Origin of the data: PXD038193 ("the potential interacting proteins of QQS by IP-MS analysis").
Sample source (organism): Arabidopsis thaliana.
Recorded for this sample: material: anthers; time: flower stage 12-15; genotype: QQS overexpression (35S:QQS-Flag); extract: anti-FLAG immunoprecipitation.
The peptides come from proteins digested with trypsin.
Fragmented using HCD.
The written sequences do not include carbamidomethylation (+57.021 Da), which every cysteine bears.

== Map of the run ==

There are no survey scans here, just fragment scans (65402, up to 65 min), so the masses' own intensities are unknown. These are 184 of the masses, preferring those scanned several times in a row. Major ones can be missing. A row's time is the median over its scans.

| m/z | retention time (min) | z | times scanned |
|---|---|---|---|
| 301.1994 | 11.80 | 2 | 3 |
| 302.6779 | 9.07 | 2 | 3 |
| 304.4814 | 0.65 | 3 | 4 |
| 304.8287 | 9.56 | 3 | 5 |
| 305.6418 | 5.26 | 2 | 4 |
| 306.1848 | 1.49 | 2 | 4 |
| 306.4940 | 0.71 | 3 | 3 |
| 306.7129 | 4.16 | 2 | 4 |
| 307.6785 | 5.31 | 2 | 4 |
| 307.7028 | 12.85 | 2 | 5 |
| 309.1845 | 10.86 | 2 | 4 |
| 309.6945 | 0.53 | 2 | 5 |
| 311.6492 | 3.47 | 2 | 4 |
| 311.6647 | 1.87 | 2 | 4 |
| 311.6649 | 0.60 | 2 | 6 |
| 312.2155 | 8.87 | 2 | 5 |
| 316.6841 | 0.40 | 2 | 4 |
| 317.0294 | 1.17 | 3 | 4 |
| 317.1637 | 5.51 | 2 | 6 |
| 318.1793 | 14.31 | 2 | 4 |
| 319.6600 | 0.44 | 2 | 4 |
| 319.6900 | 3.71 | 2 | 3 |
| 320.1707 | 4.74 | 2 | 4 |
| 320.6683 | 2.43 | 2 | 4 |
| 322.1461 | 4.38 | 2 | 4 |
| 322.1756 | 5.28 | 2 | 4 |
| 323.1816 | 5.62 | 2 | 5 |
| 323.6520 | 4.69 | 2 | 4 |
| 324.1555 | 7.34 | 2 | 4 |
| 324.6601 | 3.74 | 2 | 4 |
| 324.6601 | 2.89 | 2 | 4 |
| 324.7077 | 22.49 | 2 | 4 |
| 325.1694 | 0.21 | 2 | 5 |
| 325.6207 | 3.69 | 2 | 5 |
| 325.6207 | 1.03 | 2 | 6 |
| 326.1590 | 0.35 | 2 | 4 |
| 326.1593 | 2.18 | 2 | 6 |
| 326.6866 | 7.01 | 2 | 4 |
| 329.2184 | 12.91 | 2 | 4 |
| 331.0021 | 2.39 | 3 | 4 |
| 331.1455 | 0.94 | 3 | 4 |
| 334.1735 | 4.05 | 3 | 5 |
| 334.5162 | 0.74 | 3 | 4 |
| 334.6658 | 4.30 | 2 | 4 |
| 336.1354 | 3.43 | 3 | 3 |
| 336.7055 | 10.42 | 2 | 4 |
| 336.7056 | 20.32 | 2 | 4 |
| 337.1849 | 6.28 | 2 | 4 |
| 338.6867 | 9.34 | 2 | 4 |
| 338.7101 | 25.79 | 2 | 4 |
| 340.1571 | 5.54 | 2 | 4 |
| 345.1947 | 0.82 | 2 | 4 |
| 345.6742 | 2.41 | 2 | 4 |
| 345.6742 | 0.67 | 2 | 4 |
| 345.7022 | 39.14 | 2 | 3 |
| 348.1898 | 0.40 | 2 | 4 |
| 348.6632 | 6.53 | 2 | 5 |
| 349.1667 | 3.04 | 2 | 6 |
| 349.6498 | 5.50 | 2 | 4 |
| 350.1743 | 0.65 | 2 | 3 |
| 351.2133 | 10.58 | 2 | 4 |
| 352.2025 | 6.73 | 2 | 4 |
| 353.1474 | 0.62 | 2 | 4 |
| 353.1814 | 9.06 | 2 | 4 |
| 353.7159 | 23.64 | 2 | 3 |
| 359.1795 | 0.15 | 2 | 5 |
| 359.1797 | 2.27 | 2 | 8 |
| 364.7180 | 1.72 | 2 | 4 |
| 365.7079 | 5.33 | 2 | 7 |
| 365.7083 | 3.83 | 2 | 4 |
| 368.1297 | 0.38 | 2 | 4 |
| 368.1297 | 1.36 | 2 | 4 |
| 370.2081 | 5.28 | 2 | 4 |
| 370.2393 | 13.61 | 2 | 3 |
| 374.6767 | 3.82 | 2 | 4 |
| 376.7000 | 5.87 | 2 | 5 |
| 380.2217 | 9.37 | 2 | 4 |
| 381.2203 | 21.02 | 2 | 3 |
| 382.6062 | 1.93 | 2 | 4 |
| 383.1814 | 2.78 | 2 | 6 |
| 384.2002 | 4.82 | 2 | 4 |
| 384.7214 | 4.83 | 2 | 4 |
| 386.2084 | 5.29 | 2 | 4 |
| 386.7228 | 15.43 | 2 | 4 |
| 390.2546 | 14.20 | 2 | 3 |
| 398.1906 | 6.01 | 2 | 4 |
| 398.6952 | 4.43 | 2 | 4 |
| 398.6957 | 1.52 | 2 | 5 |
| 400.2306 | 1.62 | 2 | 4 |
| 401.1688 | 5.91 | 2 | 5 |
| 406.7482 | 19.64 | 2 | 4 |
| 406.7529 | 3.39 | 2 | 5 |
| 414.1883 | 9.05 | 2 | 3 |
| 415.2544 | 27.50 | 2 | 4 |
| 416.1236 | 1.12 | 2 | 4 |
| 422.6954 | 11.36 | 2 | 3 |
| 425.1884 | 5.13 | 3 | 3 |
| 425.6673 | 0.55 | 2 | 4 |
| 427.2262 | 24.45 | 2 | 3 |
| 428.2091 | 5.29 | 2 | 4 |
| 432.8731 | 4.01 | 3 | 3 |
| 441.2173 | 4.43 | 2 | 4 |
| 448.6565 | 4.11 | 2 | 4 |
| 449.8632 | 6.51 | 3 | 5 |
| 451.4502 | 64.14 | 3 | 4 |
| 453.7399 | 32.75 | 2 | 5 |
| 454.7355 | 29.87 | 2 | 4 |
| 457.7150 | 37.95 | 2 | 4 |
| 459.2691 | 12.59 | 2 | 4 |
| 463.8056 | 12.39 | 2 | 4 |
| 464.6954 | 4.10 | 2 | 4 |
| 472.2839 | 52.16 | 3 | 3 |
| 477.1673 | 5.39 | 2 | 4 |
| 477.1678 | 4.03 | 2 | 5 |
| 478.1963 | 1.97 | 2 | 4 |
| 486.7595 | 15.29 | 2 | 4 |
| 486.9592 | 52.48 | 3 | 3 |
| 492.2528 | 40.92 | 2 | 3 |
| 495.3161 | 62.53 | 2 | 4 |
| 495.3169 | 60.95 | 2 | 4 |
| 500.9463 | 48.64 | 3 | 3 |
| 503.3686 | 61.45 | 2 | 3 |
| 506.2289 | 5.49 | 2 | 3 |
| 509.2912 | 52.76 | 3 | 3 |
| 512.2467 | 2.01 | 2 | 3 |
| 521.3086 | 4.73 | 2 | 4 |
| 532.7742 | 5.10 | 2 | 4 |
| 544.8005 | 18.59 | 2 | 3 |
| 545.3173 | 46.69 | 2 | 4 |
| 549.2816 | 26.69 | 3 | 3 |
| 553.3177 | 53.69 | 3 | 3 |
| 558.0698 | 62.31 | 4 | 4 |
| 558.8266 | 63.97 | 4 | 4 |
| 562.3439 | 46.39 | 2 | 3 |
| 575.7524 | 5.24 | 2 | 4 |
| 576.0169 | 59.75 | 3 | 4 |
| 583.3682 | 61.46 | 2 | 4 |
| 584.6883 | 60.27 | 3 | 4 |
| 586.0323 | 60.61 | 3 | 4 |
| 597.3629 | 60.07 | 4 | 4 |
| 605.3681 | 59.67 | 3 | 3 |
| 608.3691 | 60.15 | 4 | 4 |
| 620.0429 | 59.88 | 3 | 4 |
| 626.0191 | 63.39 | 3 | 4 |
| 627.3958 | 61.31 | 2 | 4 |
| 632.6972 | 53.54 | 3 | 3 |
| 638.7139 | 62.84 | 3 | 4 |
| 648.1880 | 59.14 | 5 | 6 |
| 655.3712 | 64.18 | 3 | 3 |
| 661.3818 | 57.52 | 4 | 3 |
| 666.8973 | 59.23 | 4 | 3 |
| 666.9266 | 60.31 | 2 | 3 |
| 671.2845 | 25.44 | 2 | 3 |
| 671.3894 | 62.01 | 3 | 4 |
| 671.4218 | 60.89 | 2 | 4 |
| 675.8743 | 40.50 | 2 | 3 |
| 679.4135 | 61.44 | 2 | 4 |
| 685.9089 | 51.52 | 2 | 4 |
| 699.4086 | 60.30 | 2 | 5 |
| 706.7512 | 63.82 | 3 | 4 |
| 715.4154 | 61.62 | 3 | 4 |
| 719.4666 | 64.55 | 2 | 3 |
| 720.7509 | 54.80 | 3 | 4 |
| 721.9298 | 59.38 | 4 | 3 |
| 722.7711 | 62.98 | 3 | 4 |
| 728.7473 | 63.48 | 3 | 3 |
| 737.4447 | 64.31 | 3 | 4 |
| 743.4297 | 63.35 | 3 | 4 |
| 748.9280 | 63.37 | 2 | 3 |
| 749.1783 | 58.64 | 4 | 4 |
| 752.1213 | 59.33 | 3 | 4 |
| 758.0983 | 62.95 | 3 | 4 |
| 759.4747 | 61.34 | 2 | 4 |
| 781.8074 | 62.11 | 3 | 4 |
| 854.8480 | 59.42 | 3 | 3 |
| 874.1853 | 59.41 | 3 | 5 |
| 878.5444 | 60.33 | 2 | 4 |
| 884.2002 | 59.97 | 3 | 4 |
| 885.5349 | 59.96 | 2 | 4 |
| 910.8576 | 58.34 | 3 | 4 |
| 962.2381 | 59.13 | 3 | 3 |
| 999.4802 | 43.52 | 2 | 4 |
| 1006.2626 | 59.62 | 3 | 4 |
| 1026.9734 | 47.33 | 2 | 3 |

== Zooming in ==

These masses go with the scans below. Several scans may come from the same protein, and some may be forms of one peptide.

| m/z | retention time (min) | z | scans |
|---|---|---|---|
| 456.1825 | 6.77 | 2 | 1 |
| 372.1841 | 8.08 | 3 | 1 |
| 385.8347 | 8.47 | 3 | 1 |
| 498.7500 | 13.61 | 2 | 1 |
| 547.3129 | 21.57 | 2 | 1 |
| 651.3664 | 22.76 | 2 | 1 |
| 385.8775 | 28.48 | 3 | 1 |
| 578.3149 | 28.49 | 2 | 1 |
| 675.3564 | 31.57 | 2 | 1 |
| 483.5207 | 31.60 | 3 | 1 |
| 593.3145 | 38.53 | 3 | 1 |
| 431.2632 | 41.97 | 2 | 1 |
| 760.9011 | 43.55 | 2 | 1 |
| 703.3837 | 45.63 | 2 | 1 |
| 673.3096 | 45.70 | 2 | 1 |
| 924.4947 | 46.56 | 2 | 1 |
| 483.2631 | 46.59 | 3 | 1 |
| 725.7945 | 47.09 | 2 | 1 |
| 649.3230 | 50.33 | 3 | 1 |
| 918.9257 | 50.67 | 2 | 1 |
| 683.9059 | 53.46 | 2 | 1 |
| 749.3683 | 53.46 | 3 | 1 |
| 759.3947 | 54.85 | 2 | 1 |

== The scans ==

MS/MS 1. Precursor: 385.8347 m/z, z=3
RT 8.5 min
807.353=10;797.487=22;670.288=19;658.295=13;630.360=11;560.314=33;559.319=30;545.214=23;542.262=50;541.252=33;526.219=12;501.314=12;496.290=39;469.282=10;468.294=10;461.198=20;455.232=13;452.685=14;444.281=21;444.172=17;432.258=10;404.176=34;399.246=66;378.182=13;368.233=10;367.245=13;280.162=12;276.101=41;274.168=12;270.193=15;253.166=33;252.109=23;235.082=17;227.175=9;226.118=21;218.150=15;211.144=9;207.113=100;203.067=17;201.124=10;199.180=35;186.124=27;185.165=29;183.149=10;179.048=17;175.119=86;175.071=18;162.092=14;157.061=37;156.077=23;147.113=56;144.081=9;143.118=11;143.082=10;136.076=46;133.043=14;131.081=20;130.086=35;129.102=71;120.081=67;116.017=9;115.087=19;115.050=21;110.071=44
Fragment ions: 147.113 (y1) | 218.150 (y2) | 378.182 (y3) | 670.288 (y5) | 807.353 (y6) | 404.176 (y6(2+)) | 461.198 (y7(2+)) | 129.102 (y1-18) | 130.086 (y1-17) | 201.124 (y2-17) | 452.685 (y7-17(2+)) | 526.219 (y8-17(2+)) | 207.113 (a2) | 110.071 (imm(H)) | 120.081 (imm(F)) | 133.043 (imm(C(cam))) | 136.076 (imm(Y))
Rank 1: SFNHEYCAK
Confidence: very high
Source protein: Delta-1-pyrroline-5-carboxylate synthase A (P5CSA, P54887)

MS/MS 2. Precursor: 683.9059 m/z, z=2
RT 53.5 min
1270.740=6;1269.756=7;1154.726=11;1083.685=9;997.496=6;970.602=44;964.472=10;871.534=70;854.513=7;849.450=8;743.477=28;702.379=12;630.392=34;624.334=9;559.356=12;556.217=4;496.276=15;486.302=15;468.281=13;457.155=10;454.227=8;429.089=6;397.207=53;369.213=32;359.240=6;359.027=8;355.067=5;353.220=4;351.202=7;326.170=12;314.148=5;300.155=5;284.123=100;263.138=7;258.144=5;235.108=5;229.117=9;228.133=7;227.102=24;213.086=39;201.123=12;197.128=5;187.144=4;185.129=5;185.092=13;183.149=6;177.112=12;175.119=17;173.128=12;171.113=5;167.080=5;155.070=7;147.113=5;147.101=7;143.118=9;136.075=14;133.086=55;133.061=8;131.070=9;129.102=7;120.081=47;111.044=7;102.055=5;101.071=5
Fragment ions: 175.119 (y1) | 359.240 (y3) | 559.356 (y5) | 630.392 (y6) | 743.477 (y7) | 871.534 (y8) | 970.602 (y9) | 1083.685 (y10) | 1154.726 (y11) | 1269.756 (y12) | 213.086 (b2) | 284.123 (b3) | 397.207 (b4) | 496.276 (b5) | 624.334 (b6) | 854.513 (y8-17) | 185.092 (a2) | 369.213 (a4) | 468.281 (a5) | 173.128 (SL-28 internal) | 185.129 (AL internal) | 201.123 (SL internal) | 228.133 (VQ internal) | 300.155 (DAL internal) | 101.071 (imm(Q))
Rank 1: PDALVQIASLAIR
Confidence: very high
Source protein: Delta-1-pyrroline-5-carboxylate synthase A (P5CSA, P54887) (or a close relative)

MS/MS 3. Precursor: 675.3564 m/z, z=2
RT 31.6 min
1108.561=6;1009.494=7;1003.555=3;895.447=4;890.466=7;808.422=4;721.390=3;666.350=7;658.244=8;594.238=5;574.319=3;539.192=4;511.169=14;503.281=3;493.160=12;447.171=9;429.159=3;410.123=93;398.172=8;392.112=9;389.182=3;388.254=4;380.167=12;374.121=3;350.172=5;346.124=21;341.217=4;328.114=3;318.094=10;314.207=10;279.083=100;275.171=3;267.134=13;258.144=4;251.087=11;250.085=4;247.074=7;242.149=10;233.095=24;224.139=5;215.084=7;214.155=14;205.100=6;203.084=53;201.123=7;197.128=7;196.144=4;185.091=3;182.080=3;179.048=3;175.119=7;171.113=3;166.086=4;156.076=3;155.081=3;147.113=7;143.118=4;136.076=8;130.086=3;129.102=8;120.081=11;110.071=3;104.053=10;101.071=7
Fragment ions: 147.113 (y1) | 275.171 (y2) | 388.254 (y3) | 503.281 (y4) | 574.319 (y5) | 721.390 (y6) | 808.422 (y7) | 895.447 (y8) | 1009.494 (y9) | 1108.561 (y10) | 242.149 (b2) | 341.217 (b3) | 129.102 (y1-18) | 130.086 (y1-17) | 258.144 (y2-17) | 224.139 (b2-18) | 101.071 (a1) | 214.155 (a2) | 666.350 (precursor-18(2+)) | 120.081 (imm(F))
Rank 1: QLVNSSFADLQK
Confidence: very high
Source protein: Delta-1-pyrroline-5-carboxylate synthase A (P5CSA, P54887) (or a close relative)

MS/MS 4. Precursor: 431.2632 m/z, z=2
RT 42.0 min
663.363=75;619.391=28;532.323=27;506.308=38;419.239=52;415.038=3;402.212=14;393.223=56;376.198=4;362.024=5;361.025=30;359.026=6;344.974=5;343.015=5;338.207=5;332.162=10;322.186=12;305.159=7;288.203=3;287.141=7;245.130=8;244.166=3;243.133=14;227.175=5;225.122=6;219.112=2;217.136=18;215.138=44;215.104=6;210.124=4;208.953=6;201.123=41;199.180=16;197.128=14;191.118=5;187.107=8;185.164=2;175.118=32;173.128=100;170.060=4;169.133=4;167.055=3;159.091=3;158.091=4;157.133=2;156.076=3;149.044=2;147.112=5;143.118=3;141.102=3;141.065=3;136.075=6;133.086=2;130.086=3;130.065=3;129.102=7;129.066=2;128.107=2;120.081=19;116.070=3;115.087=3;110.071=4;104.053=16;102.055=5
Fragment ions: 175.118 (y1) | 322.186 (y2) | 393.223 (y3) | 506.308 (y4) | 619.391 (y5) | 243.133 (b2) | 158.091 (y1-17) | 305.159 (y2-17) | 376.198 (y3-17) | 225.122 (b2-18) | 338.207 (b3-18) | 102.055 (a1) | 215.138 (a2) | 120.081 (imm(F))
Rank 1: ELLIAFR
Confidence: very high
Source protein: Protein argonaute 1 (AGO1, O04379) (or a close relative)

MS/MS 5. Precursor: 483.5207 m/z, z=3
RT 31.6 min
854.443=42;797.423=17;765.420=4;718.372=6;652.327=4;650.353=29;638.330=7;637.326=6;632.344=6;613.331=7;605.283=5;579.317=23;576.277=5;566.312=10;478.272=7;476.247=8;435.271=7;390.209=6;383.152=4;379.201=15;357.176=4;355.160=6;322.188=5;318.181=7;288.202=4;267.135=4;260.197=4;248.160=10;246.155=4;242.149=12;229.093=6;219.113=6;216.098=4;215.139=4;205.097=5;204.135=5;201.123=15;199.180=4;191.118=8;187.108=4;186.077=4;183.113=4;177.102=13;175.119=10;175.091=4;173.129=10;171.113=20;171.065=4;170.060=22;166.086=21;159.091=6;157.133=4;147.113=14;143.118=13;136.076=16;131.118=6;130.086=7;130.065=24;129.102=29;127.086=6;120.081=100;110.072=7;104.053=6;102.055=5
Fragment ions: nothing assigned
Rank 1: unassigned

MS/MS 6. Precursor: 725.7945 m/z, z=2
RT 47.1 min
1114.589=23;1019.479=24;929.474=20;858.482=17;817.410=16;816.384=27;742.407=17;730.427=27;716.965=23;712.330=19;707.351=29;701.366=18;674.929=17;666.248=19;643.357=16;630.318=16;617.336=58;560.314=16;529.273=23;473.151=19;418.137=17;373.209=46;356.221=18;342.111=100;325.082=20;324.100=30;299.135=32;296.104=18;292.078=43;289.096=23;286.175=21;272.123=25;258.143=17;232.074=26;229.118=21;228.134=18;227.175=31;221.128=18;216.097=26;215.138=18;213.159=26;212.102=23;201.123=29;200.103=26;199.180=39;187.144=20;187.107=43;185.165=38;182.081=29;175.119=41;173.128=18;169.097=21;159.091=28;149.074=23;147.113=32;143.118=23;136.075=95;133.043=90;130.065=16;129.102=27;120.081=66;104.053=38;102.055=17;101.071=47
Fragment ions: 182.081 (y1) | 342.111 (y2) | 473.151 (y3) | 666.248 (b5) | 324.100 (y2-18) | 221.128 (a2) | 418.137 (CQE internal) | 101.071 (imm(Q)) | 102.055 (imm(E)) | 104.053 (imm(M)) | 120.081 (imm(F)) | 133.043 (imm(C(cam))) | 136.075 (imm(Y))
Rank 1: TFCQELAQMCY
Confidence: moderate
Source protein: Protein argonaute 1 (AGO1, O04379), if the peptide is right

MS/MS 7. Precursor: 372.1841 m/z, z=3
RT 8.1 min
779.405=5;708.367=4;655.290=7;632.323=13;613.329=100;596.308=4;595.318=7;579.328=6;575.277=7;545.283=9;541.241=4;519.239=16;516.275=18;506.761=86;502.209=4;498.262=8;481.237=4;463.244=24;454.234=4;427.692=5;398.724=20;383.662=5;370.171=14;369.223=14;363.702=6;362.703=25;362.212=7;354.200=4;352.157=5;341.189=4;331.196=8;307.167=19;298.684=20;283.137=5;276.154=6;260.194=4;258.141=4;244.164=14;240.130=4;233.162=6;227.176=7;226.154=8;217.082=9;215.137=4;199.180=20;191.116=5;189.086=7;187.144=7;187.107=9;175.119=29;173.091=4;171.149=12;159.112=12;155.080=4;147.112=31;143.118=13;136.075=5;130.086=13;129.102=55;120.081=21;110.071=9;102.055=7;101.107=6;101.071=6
Fragment ions: 175.119 (y1) | 541.241 (y4) | 655.290 (y5) | 427.692 (y7(2+)) | 383.662 (y6-17(2+)) | 233.162 (a2) | 101.071 (imm(Q)) | 110.071 (imm(H)) | 120.081 (imm(F))
Rank 1: LFAQNHNDR
Confidence: moderate
Source protein: Protein argonaute 1 (AGO1, O04379), if the peptide is right

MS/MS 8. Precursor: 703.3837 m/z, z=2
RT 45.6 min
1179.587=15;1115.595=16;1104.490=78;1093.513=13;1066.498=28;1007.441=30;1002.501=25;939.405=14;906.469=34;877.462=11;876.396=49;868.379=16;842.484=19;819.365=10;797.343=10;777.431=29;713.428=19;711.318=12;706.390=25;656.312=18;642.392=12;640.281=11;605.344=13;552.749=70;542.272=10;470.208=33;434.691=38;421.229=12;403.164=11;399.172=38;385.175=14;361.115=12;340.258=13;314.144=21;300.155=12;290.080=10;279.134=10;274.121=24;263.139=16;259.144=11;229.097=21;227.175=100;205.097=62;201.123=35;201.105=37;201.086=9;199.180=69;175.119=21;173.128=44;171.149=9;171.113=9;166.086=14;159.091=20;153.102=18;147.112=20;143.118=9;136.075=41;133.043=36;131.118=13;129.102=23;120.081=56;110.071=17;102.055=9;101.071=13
Fragment ions: 175.119 (y1) | 605.344 (y5) | 706.390 (y6) | 777.431 (y7) | 906.469 (y8) | 1066.498 (y9) | 1179.587 (y10) | 227.175 (b2) | 340.258 (b3) | 642.392 (y6-64) | 713.428 (y7-64) | 1002.501 (y9-64) | 199.180 (a2) | 361.115 (CEA internal) | 403.164 (LCE internal) | 102.055 (imm(E)) | 133.043 (imm(C(cam)))
Rank 1: LLLCEATAIVM[Oxidation]R
Confidence: very high
Source protein: Arginine--tRNA ligase, chloroplastic/mitochondrial (EMB1027, O23247) (or a close relative)

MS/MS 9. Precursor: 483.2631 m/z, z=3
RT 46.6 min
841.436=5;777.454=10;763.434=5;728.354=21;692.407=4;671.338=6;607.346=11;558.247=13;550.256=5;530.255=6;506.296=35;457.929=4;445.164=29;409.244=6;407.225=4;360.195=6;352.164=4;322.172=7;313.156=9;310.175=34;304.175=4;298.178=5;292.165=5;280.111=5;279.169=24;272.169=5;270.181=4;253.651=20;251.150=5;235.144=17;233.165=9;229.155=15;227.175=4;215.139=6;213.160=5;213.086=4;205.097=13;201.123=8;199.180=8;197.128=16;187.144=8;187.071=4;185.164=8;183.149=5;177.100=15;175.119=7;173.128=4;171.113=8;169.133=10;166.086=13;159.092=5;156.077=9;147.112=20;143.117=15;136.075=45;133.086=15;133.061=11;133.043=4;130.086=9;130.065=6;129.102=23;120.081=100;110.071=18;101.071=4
Fragment ions: 147.112 (y1) | 310.175 (y2) | 409.244 (y3) | 506.296 (y4) | 253.651 (y4(2+)) | 607.346 (y5) | 304.175 (y5(2+)) | 777.454 (y7) | 445.164 (b3) | 558.247 (b4) | 671.338 (b5) | 728.354 (b6) | 841.436 (b7) | 129.102 (y1-18) | 130.086 (y1-17) | 292.165 (y2-18) | 133.043 (a1) | 280.111 (a2) | 530.255 (a4) | 143.117 (LG-28 internal) | 169.133 (PV-28 internal) | 171.113 (LG internal) | 187.144 (IT-28 internal) | 197.128 (PV internal) | 199.180 (LL-28 internal) | 215.139 (IT internal) | 227.175 (LL internal) | 251.150 (HL internal) | 110.071 (imm(H)) | 120.081 (imm(F)) | 136.075 (imm(Y))
Rank 1: CFHLLGITPVYK
Confidence: very high
Source protein: Arginine--tRNA ligase, chloroplastic/mitochondrial (EMB1027, O23247) (or a close relative)

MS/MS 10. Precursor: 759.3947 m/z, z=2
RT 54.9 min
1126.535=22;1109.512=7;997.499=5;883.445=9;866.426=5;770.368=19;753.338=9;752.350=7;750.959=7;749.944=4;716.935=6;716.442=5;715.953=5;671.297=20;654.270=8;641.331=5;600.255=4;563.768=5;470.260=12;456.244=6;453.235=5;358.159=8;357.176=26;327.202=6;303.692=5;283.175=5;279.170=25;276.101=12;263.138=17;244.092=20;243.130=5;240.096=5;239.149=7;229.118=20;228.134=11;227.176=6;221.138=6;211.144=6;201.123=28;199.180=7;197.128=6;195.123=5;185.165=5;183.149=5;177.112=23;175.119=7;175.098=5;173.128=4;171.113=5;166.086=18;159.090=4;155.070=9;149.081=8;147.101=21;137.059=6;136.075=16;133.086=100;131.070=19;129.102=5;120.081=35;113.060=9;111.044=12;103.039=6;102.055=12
Fragment ions: 166.086 (y1) | 279.170 (y2) | 229.118 (b2) | 358.159 (b3) | 600.255 (b5) | 671.297 (b6) | 770.368 (b7) | 883.445 (b8) | 997.499 (b9) | 1126.535 (b10) | 654.270 (b6-17) | 752.350 (b7-18) | 753.338 (b7-17) | 866.426 (b8-17) | 1109.512 (b10-17) | 201.123 (a2) | 327.202 (VLN internal) | 357.176 (LNE internal) | 456.244 (VLNE internal) | 470.260 (LNEL internal) | 102.055 (imm(E)) | 120.081 (imm(F))
Rank 1: DLEQNAVLNELIF
Confidence: very high
Source protein: Delta-1-pyrroline-5-carboxylate synthase A (P5CSA, P54887)

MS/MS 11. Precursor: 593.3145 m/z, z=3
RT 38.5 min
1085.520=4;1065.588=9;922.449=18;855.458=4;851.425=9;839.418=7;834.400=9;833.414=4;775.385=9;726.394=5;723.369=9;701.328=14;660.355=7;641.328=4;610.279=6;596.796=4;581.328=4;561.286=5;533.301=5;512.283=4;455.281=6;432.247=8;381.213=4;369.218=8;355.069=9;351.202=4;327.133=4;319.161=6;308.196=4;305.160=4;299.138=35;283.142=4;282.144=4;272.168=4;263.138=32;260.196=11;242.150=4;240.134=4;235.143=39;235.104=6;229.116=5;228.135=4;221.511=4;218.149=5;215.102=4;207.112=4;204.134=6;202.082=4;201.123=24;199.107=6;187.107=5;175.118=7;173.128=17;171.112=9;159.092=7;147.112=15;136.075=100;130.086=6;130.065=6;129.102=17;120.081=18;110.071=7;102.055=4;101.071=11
Fragment ions: 147.112 (y1) | 218.149 (y2) | 381.213 (y3) | 610.279 (y5) | 723.369 (y6) | 851.425 (y7) | 129.102 (y1-18) | 130.086 (y1-17) | 201.123 (y2-17) | 833.414 (y7-18) | 834.400 (y7-17) | 240.134 (b2-18) | 581.328 (b5-18) | 102.055 (a1) | 101.071 (imm(Q)) | 136.075 (imm(Y))
Rank 1: EKDILQTVQLNDYAK
Confidence: high
Source protein: Protein argonaute 1 (AGO1, O04379)
Likely co-fragmented peptide: VYFDVEIDGK/2 at m/z 592.80, with 204.134 (y2) | 263.138 (b2) | 319.161 (y3) | 432.247 (y4) | 561.286 (y5) | 660.355 (y6) | 775.385 (y7) | 922.449 (y8)

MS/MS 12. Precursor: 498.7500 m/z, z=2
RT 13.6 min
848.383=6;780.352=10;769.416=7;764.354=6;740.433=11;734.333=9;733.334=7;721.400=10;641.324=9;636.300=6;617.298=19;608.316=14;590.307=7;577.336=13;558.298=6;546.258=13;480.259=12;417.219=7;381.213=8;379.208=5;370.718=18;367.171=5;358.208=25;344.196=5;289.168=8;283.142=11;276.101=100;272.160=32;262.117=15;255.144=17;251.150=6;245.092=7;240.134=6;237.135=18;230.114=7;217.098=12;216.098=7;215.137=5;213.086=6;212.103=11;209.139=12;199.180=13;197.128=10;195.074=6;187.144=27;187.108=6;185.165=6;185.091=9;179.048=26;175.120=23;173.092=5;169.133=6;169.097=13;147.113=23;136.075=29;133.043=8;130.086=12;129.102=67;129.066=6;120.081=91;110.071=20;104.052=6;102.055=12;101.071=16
Fragment ions: 179.048 (y1) | 276.101 (y2) | 379.208 (b3) | 480.259 (b4) | 608.316 (b5) | 721.400 (b6) | 590.307 (b5-18) | 367.171 (QHT internal) | 101.071 (imm(Q)) | 110.071 (imm(H)) | 133.043 (imm(C(cam)))
Rank 1: IQHTQLPC
Confidence: very high
Source protein: Protein argonaute 1 (AGO1, O04379)

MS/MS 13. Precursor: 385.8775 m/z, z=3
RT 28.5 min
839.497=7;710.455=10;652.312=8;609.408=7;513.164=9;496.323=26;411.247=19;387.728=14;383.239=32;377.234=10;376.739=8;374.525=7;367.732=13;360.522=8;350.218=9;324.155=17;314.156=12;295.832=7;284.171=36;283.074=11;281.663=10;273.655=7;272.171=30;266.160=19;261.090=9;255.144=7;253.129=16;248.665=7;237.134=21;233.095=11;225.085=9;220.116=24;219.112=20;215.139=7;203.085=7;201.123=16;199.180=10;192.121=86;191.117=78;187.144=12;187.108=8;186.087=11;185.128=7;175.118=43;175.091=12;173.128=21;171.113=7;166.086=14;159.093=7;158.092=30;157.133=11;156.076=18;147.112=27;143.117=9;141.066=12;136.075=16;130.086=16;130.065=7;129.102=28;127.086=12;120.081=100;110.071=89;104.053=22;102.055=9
Fragment ions: 147.112 (y1) | 284.171 (y2) | 383.239 (y3) | 192.121 (y3(2+)) | 496.323 (y4) | 248.665 (y4(2+)) | 609.408 (y5) | 710.455 (y6) | 839.497 (y7) | 186.087 (b2) | 129.102 (y1-18) | 130.086 (y1-17) | 266.160 (y2-18) | 411.247 (y7-18(2+)) | 158.092 (a2) | 350.218 (LVH internal) | 102.055 (imm(E)) | 104.053 (imm(M)) | 110.071 (imm(H))
Rank 1: NAMETLLVHK
Confidence: very high
Source protein: Delta-1-pyrroline-5-carboxylate synthase A (P5CSA, P54887) (or a close relative)

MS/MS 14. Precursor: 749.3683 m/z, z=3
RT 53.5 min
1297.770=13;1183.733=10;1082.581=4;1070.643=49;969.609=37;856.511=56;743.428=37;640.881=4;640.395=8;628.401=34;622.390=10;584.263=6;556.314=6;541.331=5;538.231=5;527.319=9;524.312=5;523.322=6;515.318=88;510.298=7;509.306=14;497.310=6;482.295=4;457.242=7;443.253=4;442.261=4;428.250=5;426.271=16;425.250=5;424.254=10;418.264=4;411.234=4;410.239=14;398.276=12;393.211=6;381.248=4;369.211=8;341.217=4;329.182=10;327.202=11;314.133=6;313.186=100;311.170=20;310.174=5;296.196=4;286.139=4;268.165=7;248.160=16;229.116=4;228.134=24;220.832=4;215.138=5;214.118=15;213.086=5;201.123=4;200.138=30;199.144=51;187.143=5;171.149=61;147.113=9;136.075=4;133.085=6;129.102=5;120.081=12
Fragment ions: 147.113 (y1) | 310.174 (y2) | 457.242 (y3) | 556.314 (y4) | 1082.581 (y9) | 129.102 (y1-18) | 120.081 (imm(F)) | 136.075 (imm(Y))
Rank 1: FPDTDSVTETAIGDLQVFYK
Confidence: high
Source protein: Arginine--tRNA ligase, chloroplastic/mitochondrial (EMB1027, O23247)

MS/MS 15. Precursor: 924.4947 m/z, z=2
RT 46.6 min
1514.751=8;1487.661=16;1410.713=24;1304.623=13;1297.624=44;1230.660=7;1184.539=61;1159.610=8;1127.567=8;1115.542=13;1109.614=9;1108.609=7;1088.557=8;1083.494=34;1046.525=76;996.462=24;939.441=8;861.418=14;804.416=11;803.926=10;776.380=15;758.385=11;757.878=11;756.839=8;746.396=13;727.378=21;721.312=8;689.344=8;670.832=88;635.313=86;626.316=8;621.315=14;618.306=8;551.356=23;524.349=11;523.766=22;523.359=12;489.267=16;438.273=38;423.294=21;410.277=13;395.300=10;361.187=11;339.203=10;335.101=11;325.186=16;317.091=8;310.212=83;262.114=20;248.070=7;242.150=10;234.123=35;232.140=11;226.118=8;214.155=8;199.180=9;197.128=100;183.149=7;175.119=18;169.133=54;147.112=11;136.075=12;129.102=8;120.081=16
Fragment ions: 147.112 (y1) | 489.267 (y4) | 618.306 (y5) | 689.344 (y6) | 776.380 (y7) | 939.441 (y8) | 996.462 (y9) | 1083.494 (y10) | 1184.539 (y11) | 1297.624 (y12) | 1410.713 (y13) | 803.926 (y15(2+)) | 242.150 (b3) | 339.203 (b4) | 438.273 (b5) | 551.356 (b6) | 1230.660 (b13) | 129.102 (y1-18) | 746.396 (y14-18(2+)) | 214.155 (a3) | 410.277 (a5) | 523.359 (a6) | 310.212 (IPV internal) | 423.294 (IPVI internal) | 136.075 (imm(Y))
Rank 1: AGIPVIITSGYSAENIDK
Confidence: very high
Source protein: Delta-1-pyrroline-5-carboxylate synthase A (P5CSA, P54887)

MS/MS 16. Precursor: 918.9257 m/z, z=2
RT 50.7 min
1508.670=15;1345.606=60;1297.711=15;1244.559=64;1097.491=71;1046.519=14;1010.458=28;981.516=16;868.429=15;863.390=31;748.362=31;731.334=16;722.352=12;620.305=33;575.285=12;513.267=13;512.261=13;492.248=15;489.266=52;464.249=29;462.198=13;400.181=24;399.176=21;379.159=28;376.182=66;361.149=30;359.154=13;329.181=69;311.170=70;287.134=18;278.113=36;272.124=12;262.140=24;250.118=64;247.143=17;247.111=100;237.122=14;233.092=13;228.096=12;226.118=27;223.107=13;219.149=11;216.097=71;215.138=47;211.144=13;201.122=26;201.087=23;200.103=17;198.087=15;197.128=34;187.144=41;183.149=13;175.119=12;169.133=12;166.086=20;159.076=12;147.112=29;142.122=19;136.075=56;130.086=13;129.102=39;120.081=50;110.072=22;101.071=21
Fragment ions: 147.112 (y1) | 262.140 (y2) | 376.182 (y3) | 489.266 (y4) | 620.305 (y5) | 748.362 (y6) | 863.390 (y7) | 1010.458 (y8) | 1097.491 (y9) | 1244.559 (y10) | 1345.606 (y11) | 1508.670 (y12) | 215.138 (b2) | 329.181 (b3) | 492.248 (b4) | 129.102 (y1-18) | 130.086 (y1-17) | 359.154 (y3-17) | 731.334 (y6-17) | 197.128 (b2-18) | 311.170 (b3-18) | 575.285 (b5-18) | 722.352 (b6-18) | 187.144 (a2) | 464.249 (a4) | 198.087 (TN-18 internal) | 216.097 (TN internal) | 250.118 (NY-28 internal) | 278.113 (NY internal) | 361.149 (TNY-18 internal) | 379.159 (TNY internal) | 101.071 (imm(Q)) | 120.081 (imm(F)) | 136.075 (imm(Y))
Rank 1: LTNYTFSFDQMLNDK
Confidence: very high
Source protein: Arginine--tRNA ligase, chloroplastic/mitochondrial (EMB1027, O23247)

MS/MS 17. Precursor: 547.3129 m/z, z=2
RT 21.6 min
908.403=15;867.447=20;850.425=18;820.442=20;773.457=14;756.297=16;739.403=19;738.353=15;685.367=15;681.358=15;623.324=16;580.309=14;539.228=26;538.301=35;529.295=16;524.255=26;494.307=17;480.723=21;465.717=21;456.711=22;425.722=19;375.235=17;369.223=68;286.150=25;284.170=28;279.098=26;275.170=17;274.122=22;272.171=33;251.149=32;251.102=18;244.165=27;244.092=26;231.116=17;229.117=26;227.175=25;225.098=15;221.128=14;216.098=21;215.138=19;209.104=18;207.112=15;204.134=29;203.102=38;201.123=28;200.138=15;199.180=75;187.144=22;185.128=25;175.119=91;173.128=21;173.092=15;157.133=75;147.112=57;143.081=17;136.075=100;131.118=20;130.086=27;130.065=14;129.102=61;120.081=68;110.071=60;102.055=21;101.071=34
Fragment ions: 147.112 (y1) | 284.170 (y2) | 494.307 (y4) | 867.447 (y7) | 227.175 (b2) | 129.102 (y1-18) | 130.086 (y1-17) | 850.425 (y7-17) | 199.180 (a2) | 538.301 (precursor-18(2+)) | 101.071 (imm(Q)) | 110.071 (imm(H))
Rank 1: LLQMNPIHK
Confidence: moderate
Source protein: Glutathione S-transferase U19 (GSTU19, Q9ZRW8) (or a close relative), if the peptide is right

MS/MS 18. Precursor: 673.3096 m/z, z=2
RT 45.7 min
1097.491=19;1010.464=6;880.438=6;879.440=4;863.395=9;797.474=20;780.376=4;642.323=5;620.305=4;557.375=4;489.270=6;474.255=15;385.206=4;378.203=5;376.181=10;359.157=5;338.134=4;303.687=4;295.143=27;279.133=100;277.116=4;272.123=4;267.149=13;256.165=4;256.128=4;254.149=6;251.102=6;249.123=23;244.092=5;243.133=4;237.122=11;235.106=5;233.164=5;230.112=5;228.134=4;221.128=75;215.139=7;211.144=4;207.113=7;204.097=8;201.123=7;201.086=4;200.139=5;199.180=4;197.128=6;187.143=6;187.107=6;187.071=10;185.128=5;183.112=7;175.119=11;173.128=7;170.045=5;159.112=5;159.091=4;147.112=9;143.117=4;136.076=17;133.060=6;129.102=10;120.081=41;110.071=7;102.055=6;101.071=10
Against scan 16, the neutral mass is about 491.23 Da lighter. The peaks in common include scan 16's y1, y3, y4, y5, y7, y8 and y9.
Fragment ions: 147.112 (y1) | 376.181 (y3) | 489.270 (y4) | 620.305 (y5) | 863.395 (y7) | 1010.464 (y8) | 1097.491 (y9) | 249.123 (b2) | 129.102 (y1-18) | 359.157 (y3-17) | 221.128 (a2) | 101.071 (imm(Q)) | 120.081 (imm(F))
Rank 1: TFSFDQMLNDK
Confidence: very high
Source protein: Arginine--tRNA ligase, chloroplastic/mitochondrial (EMB1027, O23247) (or a close relative)

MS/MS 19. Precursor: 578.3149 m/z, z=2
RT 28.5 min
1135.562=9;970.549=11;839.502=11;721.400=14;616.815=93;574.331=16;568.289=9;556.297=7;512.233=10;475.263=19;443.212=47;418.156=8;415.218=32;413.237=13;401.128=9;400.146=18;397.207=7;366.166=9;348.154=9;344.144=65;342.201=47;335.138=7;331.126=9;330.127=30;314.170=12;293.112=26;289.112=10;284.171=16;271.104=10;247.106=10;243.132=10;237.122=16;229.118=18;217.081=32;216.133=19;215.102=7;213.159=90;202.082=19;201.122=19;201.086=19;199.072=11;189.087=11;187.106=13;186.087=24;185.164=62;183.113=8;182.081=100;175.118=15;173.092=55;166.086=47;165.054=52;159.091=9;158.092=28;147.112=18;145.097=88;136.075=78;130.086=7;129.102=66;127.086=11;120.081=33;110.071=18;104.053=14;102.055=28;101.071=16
Fragment ions: 147.112 (y1) | 284.171 (y2) | 839.502 (y7) | 970.549 (y8) | 186.087 (b2) | 129.102 (y1-18) | 130.086 (y1-17) | 158.092 (a2) | 102.055 (imm(E)) | 104.053 (imm(M)) | 110.071 (imm(H))
Rank 1: NAMETLLVHK
Confidence: low
Source protein: Delta-1-pyrroline-5-carboxylate synthase A (P5CSA, P54887) (or a close relative), if the peptide is right

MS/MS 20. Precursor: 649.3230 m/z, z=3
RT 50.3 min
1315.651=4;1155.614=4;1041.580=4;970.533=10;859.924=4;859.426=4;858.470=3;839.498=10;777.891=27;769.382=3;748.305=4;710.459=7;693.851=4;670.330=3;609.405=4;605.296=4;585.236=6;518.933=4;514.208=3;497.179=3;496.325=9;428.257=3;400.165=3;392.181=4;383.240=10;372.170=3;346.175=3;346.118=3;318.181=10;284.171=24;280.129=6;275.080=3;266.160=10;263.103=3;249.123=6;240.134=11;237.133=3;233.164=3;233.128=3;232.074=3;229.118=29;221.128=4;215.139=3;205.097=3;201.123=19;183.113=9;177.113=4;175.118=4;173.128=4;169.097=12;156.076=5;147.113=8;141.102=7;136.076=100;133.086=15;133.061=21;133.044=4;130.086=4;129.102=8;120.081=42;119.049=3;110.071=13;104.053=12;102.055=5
Against scan 13, this peptide measures about 790.34 Da heavier. Recurring here: that scan's y1, y2, y3, y4, y5, y6 and y7.
Fragment ions: 147.113 (y1) | 284.171 (y2) | 383.240 (y3) | 496.325 (y4) | 609.405 (y5) | 710.459 (y6) | 839.498 (y7) | 970.533 (y8) | 1041.580 (y9) | 1155.614 (y10) | 1315.651 (y11) | 693.851 (y12(2+)) | 777.891 (y14(2+)) | 518.933 (y14(3+)) | 859.426 (y15(2+)) | 229.118 (b2) | 392.181 (b3) | 129.102 (y1-18) | 130.086 (y1-17) | 266.160 (y2-18) | 769.382 (y14-17(2+)) | 201.123 (a2) | 141.102 (PA-28 internal) | 169.097 (PA internal) | 215.139 (TL internal) | 232.074 (AC internal) | 237.133 (VH internal) | 240.134 (PAA internal) | 275.080 (CN internal) | 346.118 (ACN internal) | 400.165 (PAAC internal) | 514.208 (PAACN internal) | 102.055 (imm(E)) | 104.053 (imm(M)) | 110.071 (imm(H)) | 133.044 (imm(C(cam))) | 136.076 (imm(Y)) | 859.924 (y15(2+) iso1)
Rank 1: LDYPAACNAMETLLVHK
Confidence: very high
Source protein: Delta-1-pyrroline-5-carboxylate synthase A (P5CSA, P54887) (or a close relative)

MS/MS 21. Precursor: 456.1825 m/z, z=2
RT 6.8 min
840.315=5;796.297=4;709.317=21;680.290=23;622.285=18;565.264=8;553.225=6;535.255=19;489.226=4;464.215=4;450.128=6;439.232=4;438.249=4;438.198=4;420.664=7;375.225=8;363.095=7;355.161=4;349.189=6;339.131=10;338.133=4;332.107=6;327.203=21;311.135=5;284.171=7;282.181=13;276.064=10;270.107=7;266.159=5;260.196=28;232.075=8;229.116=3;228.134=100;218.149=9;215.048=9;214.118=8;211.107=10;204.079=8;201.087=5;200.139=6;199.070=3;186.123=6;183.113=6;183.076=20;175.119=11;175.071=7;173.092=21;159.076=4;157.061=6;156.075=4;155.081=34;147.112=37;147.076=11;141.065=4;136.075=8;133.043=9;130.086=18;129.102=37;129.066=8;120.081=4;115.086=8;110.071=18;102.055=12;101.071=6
Fragment ions: 147.112 (y1) | 218.149 (y2) | 349.189 (y3) | 464.215 (y4) | 565.264 (y5) | 680.290 (y6) | 840.315 (y7) | 420.664 (y7(2+)) | 232.075 (b2) | 129.102 (y1-18) | 130.086 (y1-17) | 200.139 (y2-18) | 204.079 (a2) | 133.043 (imm(C(cam)))
Rank 1: ACDTDMAK
Confidence: very high
Source protein: Delta-1-pyrroline-5-carboxylate synthase A (P5CSA, P54887)

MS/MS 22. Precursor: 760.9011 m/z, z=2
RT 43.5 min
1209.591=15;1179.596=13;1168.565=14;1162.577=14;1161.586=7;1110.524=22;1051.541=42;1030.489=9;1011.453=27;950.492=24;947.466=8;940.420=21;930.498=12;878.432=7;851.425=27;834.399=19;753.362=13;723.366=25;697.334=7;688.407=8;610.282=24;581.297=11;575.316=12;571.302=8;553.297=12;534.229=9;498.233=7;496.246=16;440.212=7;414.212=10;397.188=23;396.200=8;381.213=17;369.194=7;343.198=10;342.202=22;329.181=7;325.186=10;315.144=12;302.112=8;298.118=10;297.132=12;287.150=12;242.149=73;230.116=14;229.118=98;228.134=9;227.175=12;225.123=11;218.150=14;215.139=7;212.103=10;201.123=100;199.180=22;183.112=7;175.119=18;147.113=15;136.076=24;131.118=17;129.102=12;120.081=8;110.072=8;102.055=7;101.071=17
Relative to scan 11, this peptide measures about 257.13 Da lighter. The peaks in common include that scan's y1, y2, y3, y5, y6 and y7.
Fragment ions: 147.113 (y1) | 218.150 (y2) | 381.213 (y3) | 610.282 (y5) | 723.366 (y6) | 851.425 (y7) | 950.492 (y8) | 1051.541 (y9) | 1179.596 (y10) | 229.118 (b2) | 342.202 (b3) | 571.302 (b5) | 129.102 (y1-18) | 834.399 (y7-17) | 1161.586 (y10-18) | 1162.577 (y10-17) | 581.297 (y10-18(2+)) | 553.297 (b5-18) | 201.123 (a2) | 199.180 (IL-28 internal) | 227.175 (IL internal) | 228.134 (VQ internal) | 242.149 (LQ internal) | 325.186 (LQT-18 internal) | 329.181 (QTV internal) | 343.198 (LQT internal) | 101.071 (imm(Q)) | 136.076 (imm(Y))
Rank 1: DILQTVQLNDYAK
Confidence: very high
Source protein: Protein argonaute 1 (AGO1, O04379)

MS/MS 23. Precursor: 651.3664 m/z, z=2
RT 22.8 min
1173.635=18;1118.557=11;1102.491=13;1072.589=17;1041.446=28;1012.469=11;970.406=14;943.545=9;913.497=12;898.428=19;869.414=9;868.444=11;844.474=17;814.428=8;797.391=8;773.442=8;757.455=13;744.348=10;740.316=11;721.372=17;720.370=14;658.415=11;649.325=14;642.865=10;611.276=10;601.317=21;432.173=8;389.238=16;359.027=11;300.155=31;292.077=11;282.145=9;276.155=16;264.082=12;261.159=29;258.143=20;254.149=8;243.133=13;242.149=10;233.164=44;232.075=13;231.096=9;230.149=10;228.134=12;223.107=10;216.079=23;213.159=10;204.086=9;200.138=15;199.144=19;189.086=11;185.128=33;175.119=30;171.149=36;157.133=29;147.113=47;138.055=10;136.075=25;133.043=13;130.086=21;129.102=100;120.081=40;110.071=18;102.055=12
Fragment ions: 147.113 (y1) | 276.155 (y2) | 389.238 (y3) | 658.415 (y6) | 773.442 (y7) | 844.474 (y8) | 943.545 (y9) | 1072.589 (y10) | 1173.635 (y11) | 230.149 (b2) | 814.428 (b8) | 913.497 (b9) | 129.102 (y1-18) | 130.086 (y1-17) | 258.143 (y2-18) | 282.145 (EVA-18 internal) | 300.155 (EVA internal) | 102.055 (imm(E))
Rank 1: KTEVADGLVLEK
Confidence: very high
Source protein: Delta-1-pyrroline-5-carboxylate synthase A (P5CSA, P54887)

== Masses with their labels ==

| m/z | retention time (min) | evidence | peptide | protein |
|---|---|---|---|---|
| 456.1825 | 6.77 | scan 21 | ACDTDMAK | P5CSA |
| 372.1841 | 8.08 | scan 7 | LFAQNHNDR (uncertain) | AGO1, if the peptide is right |
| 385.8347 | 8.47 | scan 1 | SFNHEYCAK | P5CSA |
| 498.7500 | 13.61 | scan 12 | IQHTQLPC | AGO1 |
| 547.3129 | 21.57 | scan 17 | LLQMNPIHK (uncertain) | GSTU19 (or a close relative), if the peptide is right |
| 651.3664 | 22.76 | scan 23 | KTEVADGLVLEK | P5CSA |
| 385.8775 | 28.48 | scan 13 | NAMETLLVHK | P5CSA (or a close relative) |
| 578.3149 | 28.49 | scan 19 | NAMETLLVHK (only a guess) | P5CSA (or a close relative), if the peptide is right |
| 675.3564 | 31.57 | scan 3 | QLVNSSFADLQK | P5CSA (or a close relative) |
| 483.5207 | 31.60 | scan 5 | unknown | - |
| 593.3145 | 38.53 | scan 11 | EKDILQTVQLNDYAK | AGO1 |
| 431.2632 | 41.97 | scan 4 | ELLIAFR | AGO1 (or a close relative) |
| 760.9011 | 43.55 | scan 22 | DILQTVQLNDYAK | AGO1 |
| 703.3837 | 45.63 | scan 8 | LLLCEATAIVM[Oxidation]R | EMB1027 (or a close relative) |
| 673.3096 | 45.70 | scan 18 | TFSFDQMLNDK | EMB1027 (or a close relative) |
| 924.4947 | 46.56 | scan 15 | AGIPVIITSGYSAENIDK | P5CSA |
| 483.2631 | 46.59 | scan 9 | CFHLLGITPVYK | EMB1027 (or a close relative) |
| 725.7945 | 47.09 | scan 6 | TFCQELAQMCY (uncertain) | AGO1, if the peptide is right |
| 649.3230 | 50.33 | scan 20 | LDYPAACNAMETLLVHK | P5CSA (or a close relative) |
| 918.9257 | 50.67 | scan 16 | LTNYTFSFDQMLNDK | EMB1027 |
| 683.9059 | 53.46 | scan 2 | PDALVQIASLAIR | P5CSA (or a close relative) |
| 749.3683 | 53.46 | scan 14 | FPDTDSVTETAIGDLQVFYK | EMB1027 |
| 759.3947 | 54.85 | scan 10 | DLEQNAVLNELIF | P5CSA |

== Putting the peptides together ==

- Scans 1, 2, 3, 10, 13, 15, 20, 21 and 23: 9 peptides of Delta-1-pyrroline-5-carboxylate synthase A (P5CSA, P54887). These scans cover residues 74-85, 252-269, 389-400, 416-428, 522-529, 537-566 and 592-600 of its 717 residues. 4 of the peptides could also come from a close relative. Scan 19 may belong here too.
- Scans 4, 11, 12 and 22: 4 peptides of Protein argonaute 1 (AGO1, O04379). These scans cover residues 473-480, 529-543 and 825-831 of its 1048 residues. 1 of the peptides could also come from a close relative. Scans 6 and 7 may belong here too.
- Scans 8, 9, 14, 16 and 18: 5 peptides of Arginine--tRNA ligase, chloroplastic/mitochondrial (EMB1027, O23247). These scans cover residues 245-264, 506-520, 617-628 and 630-641 of its 642 residues. 3 of the peptides could also come from a close relative.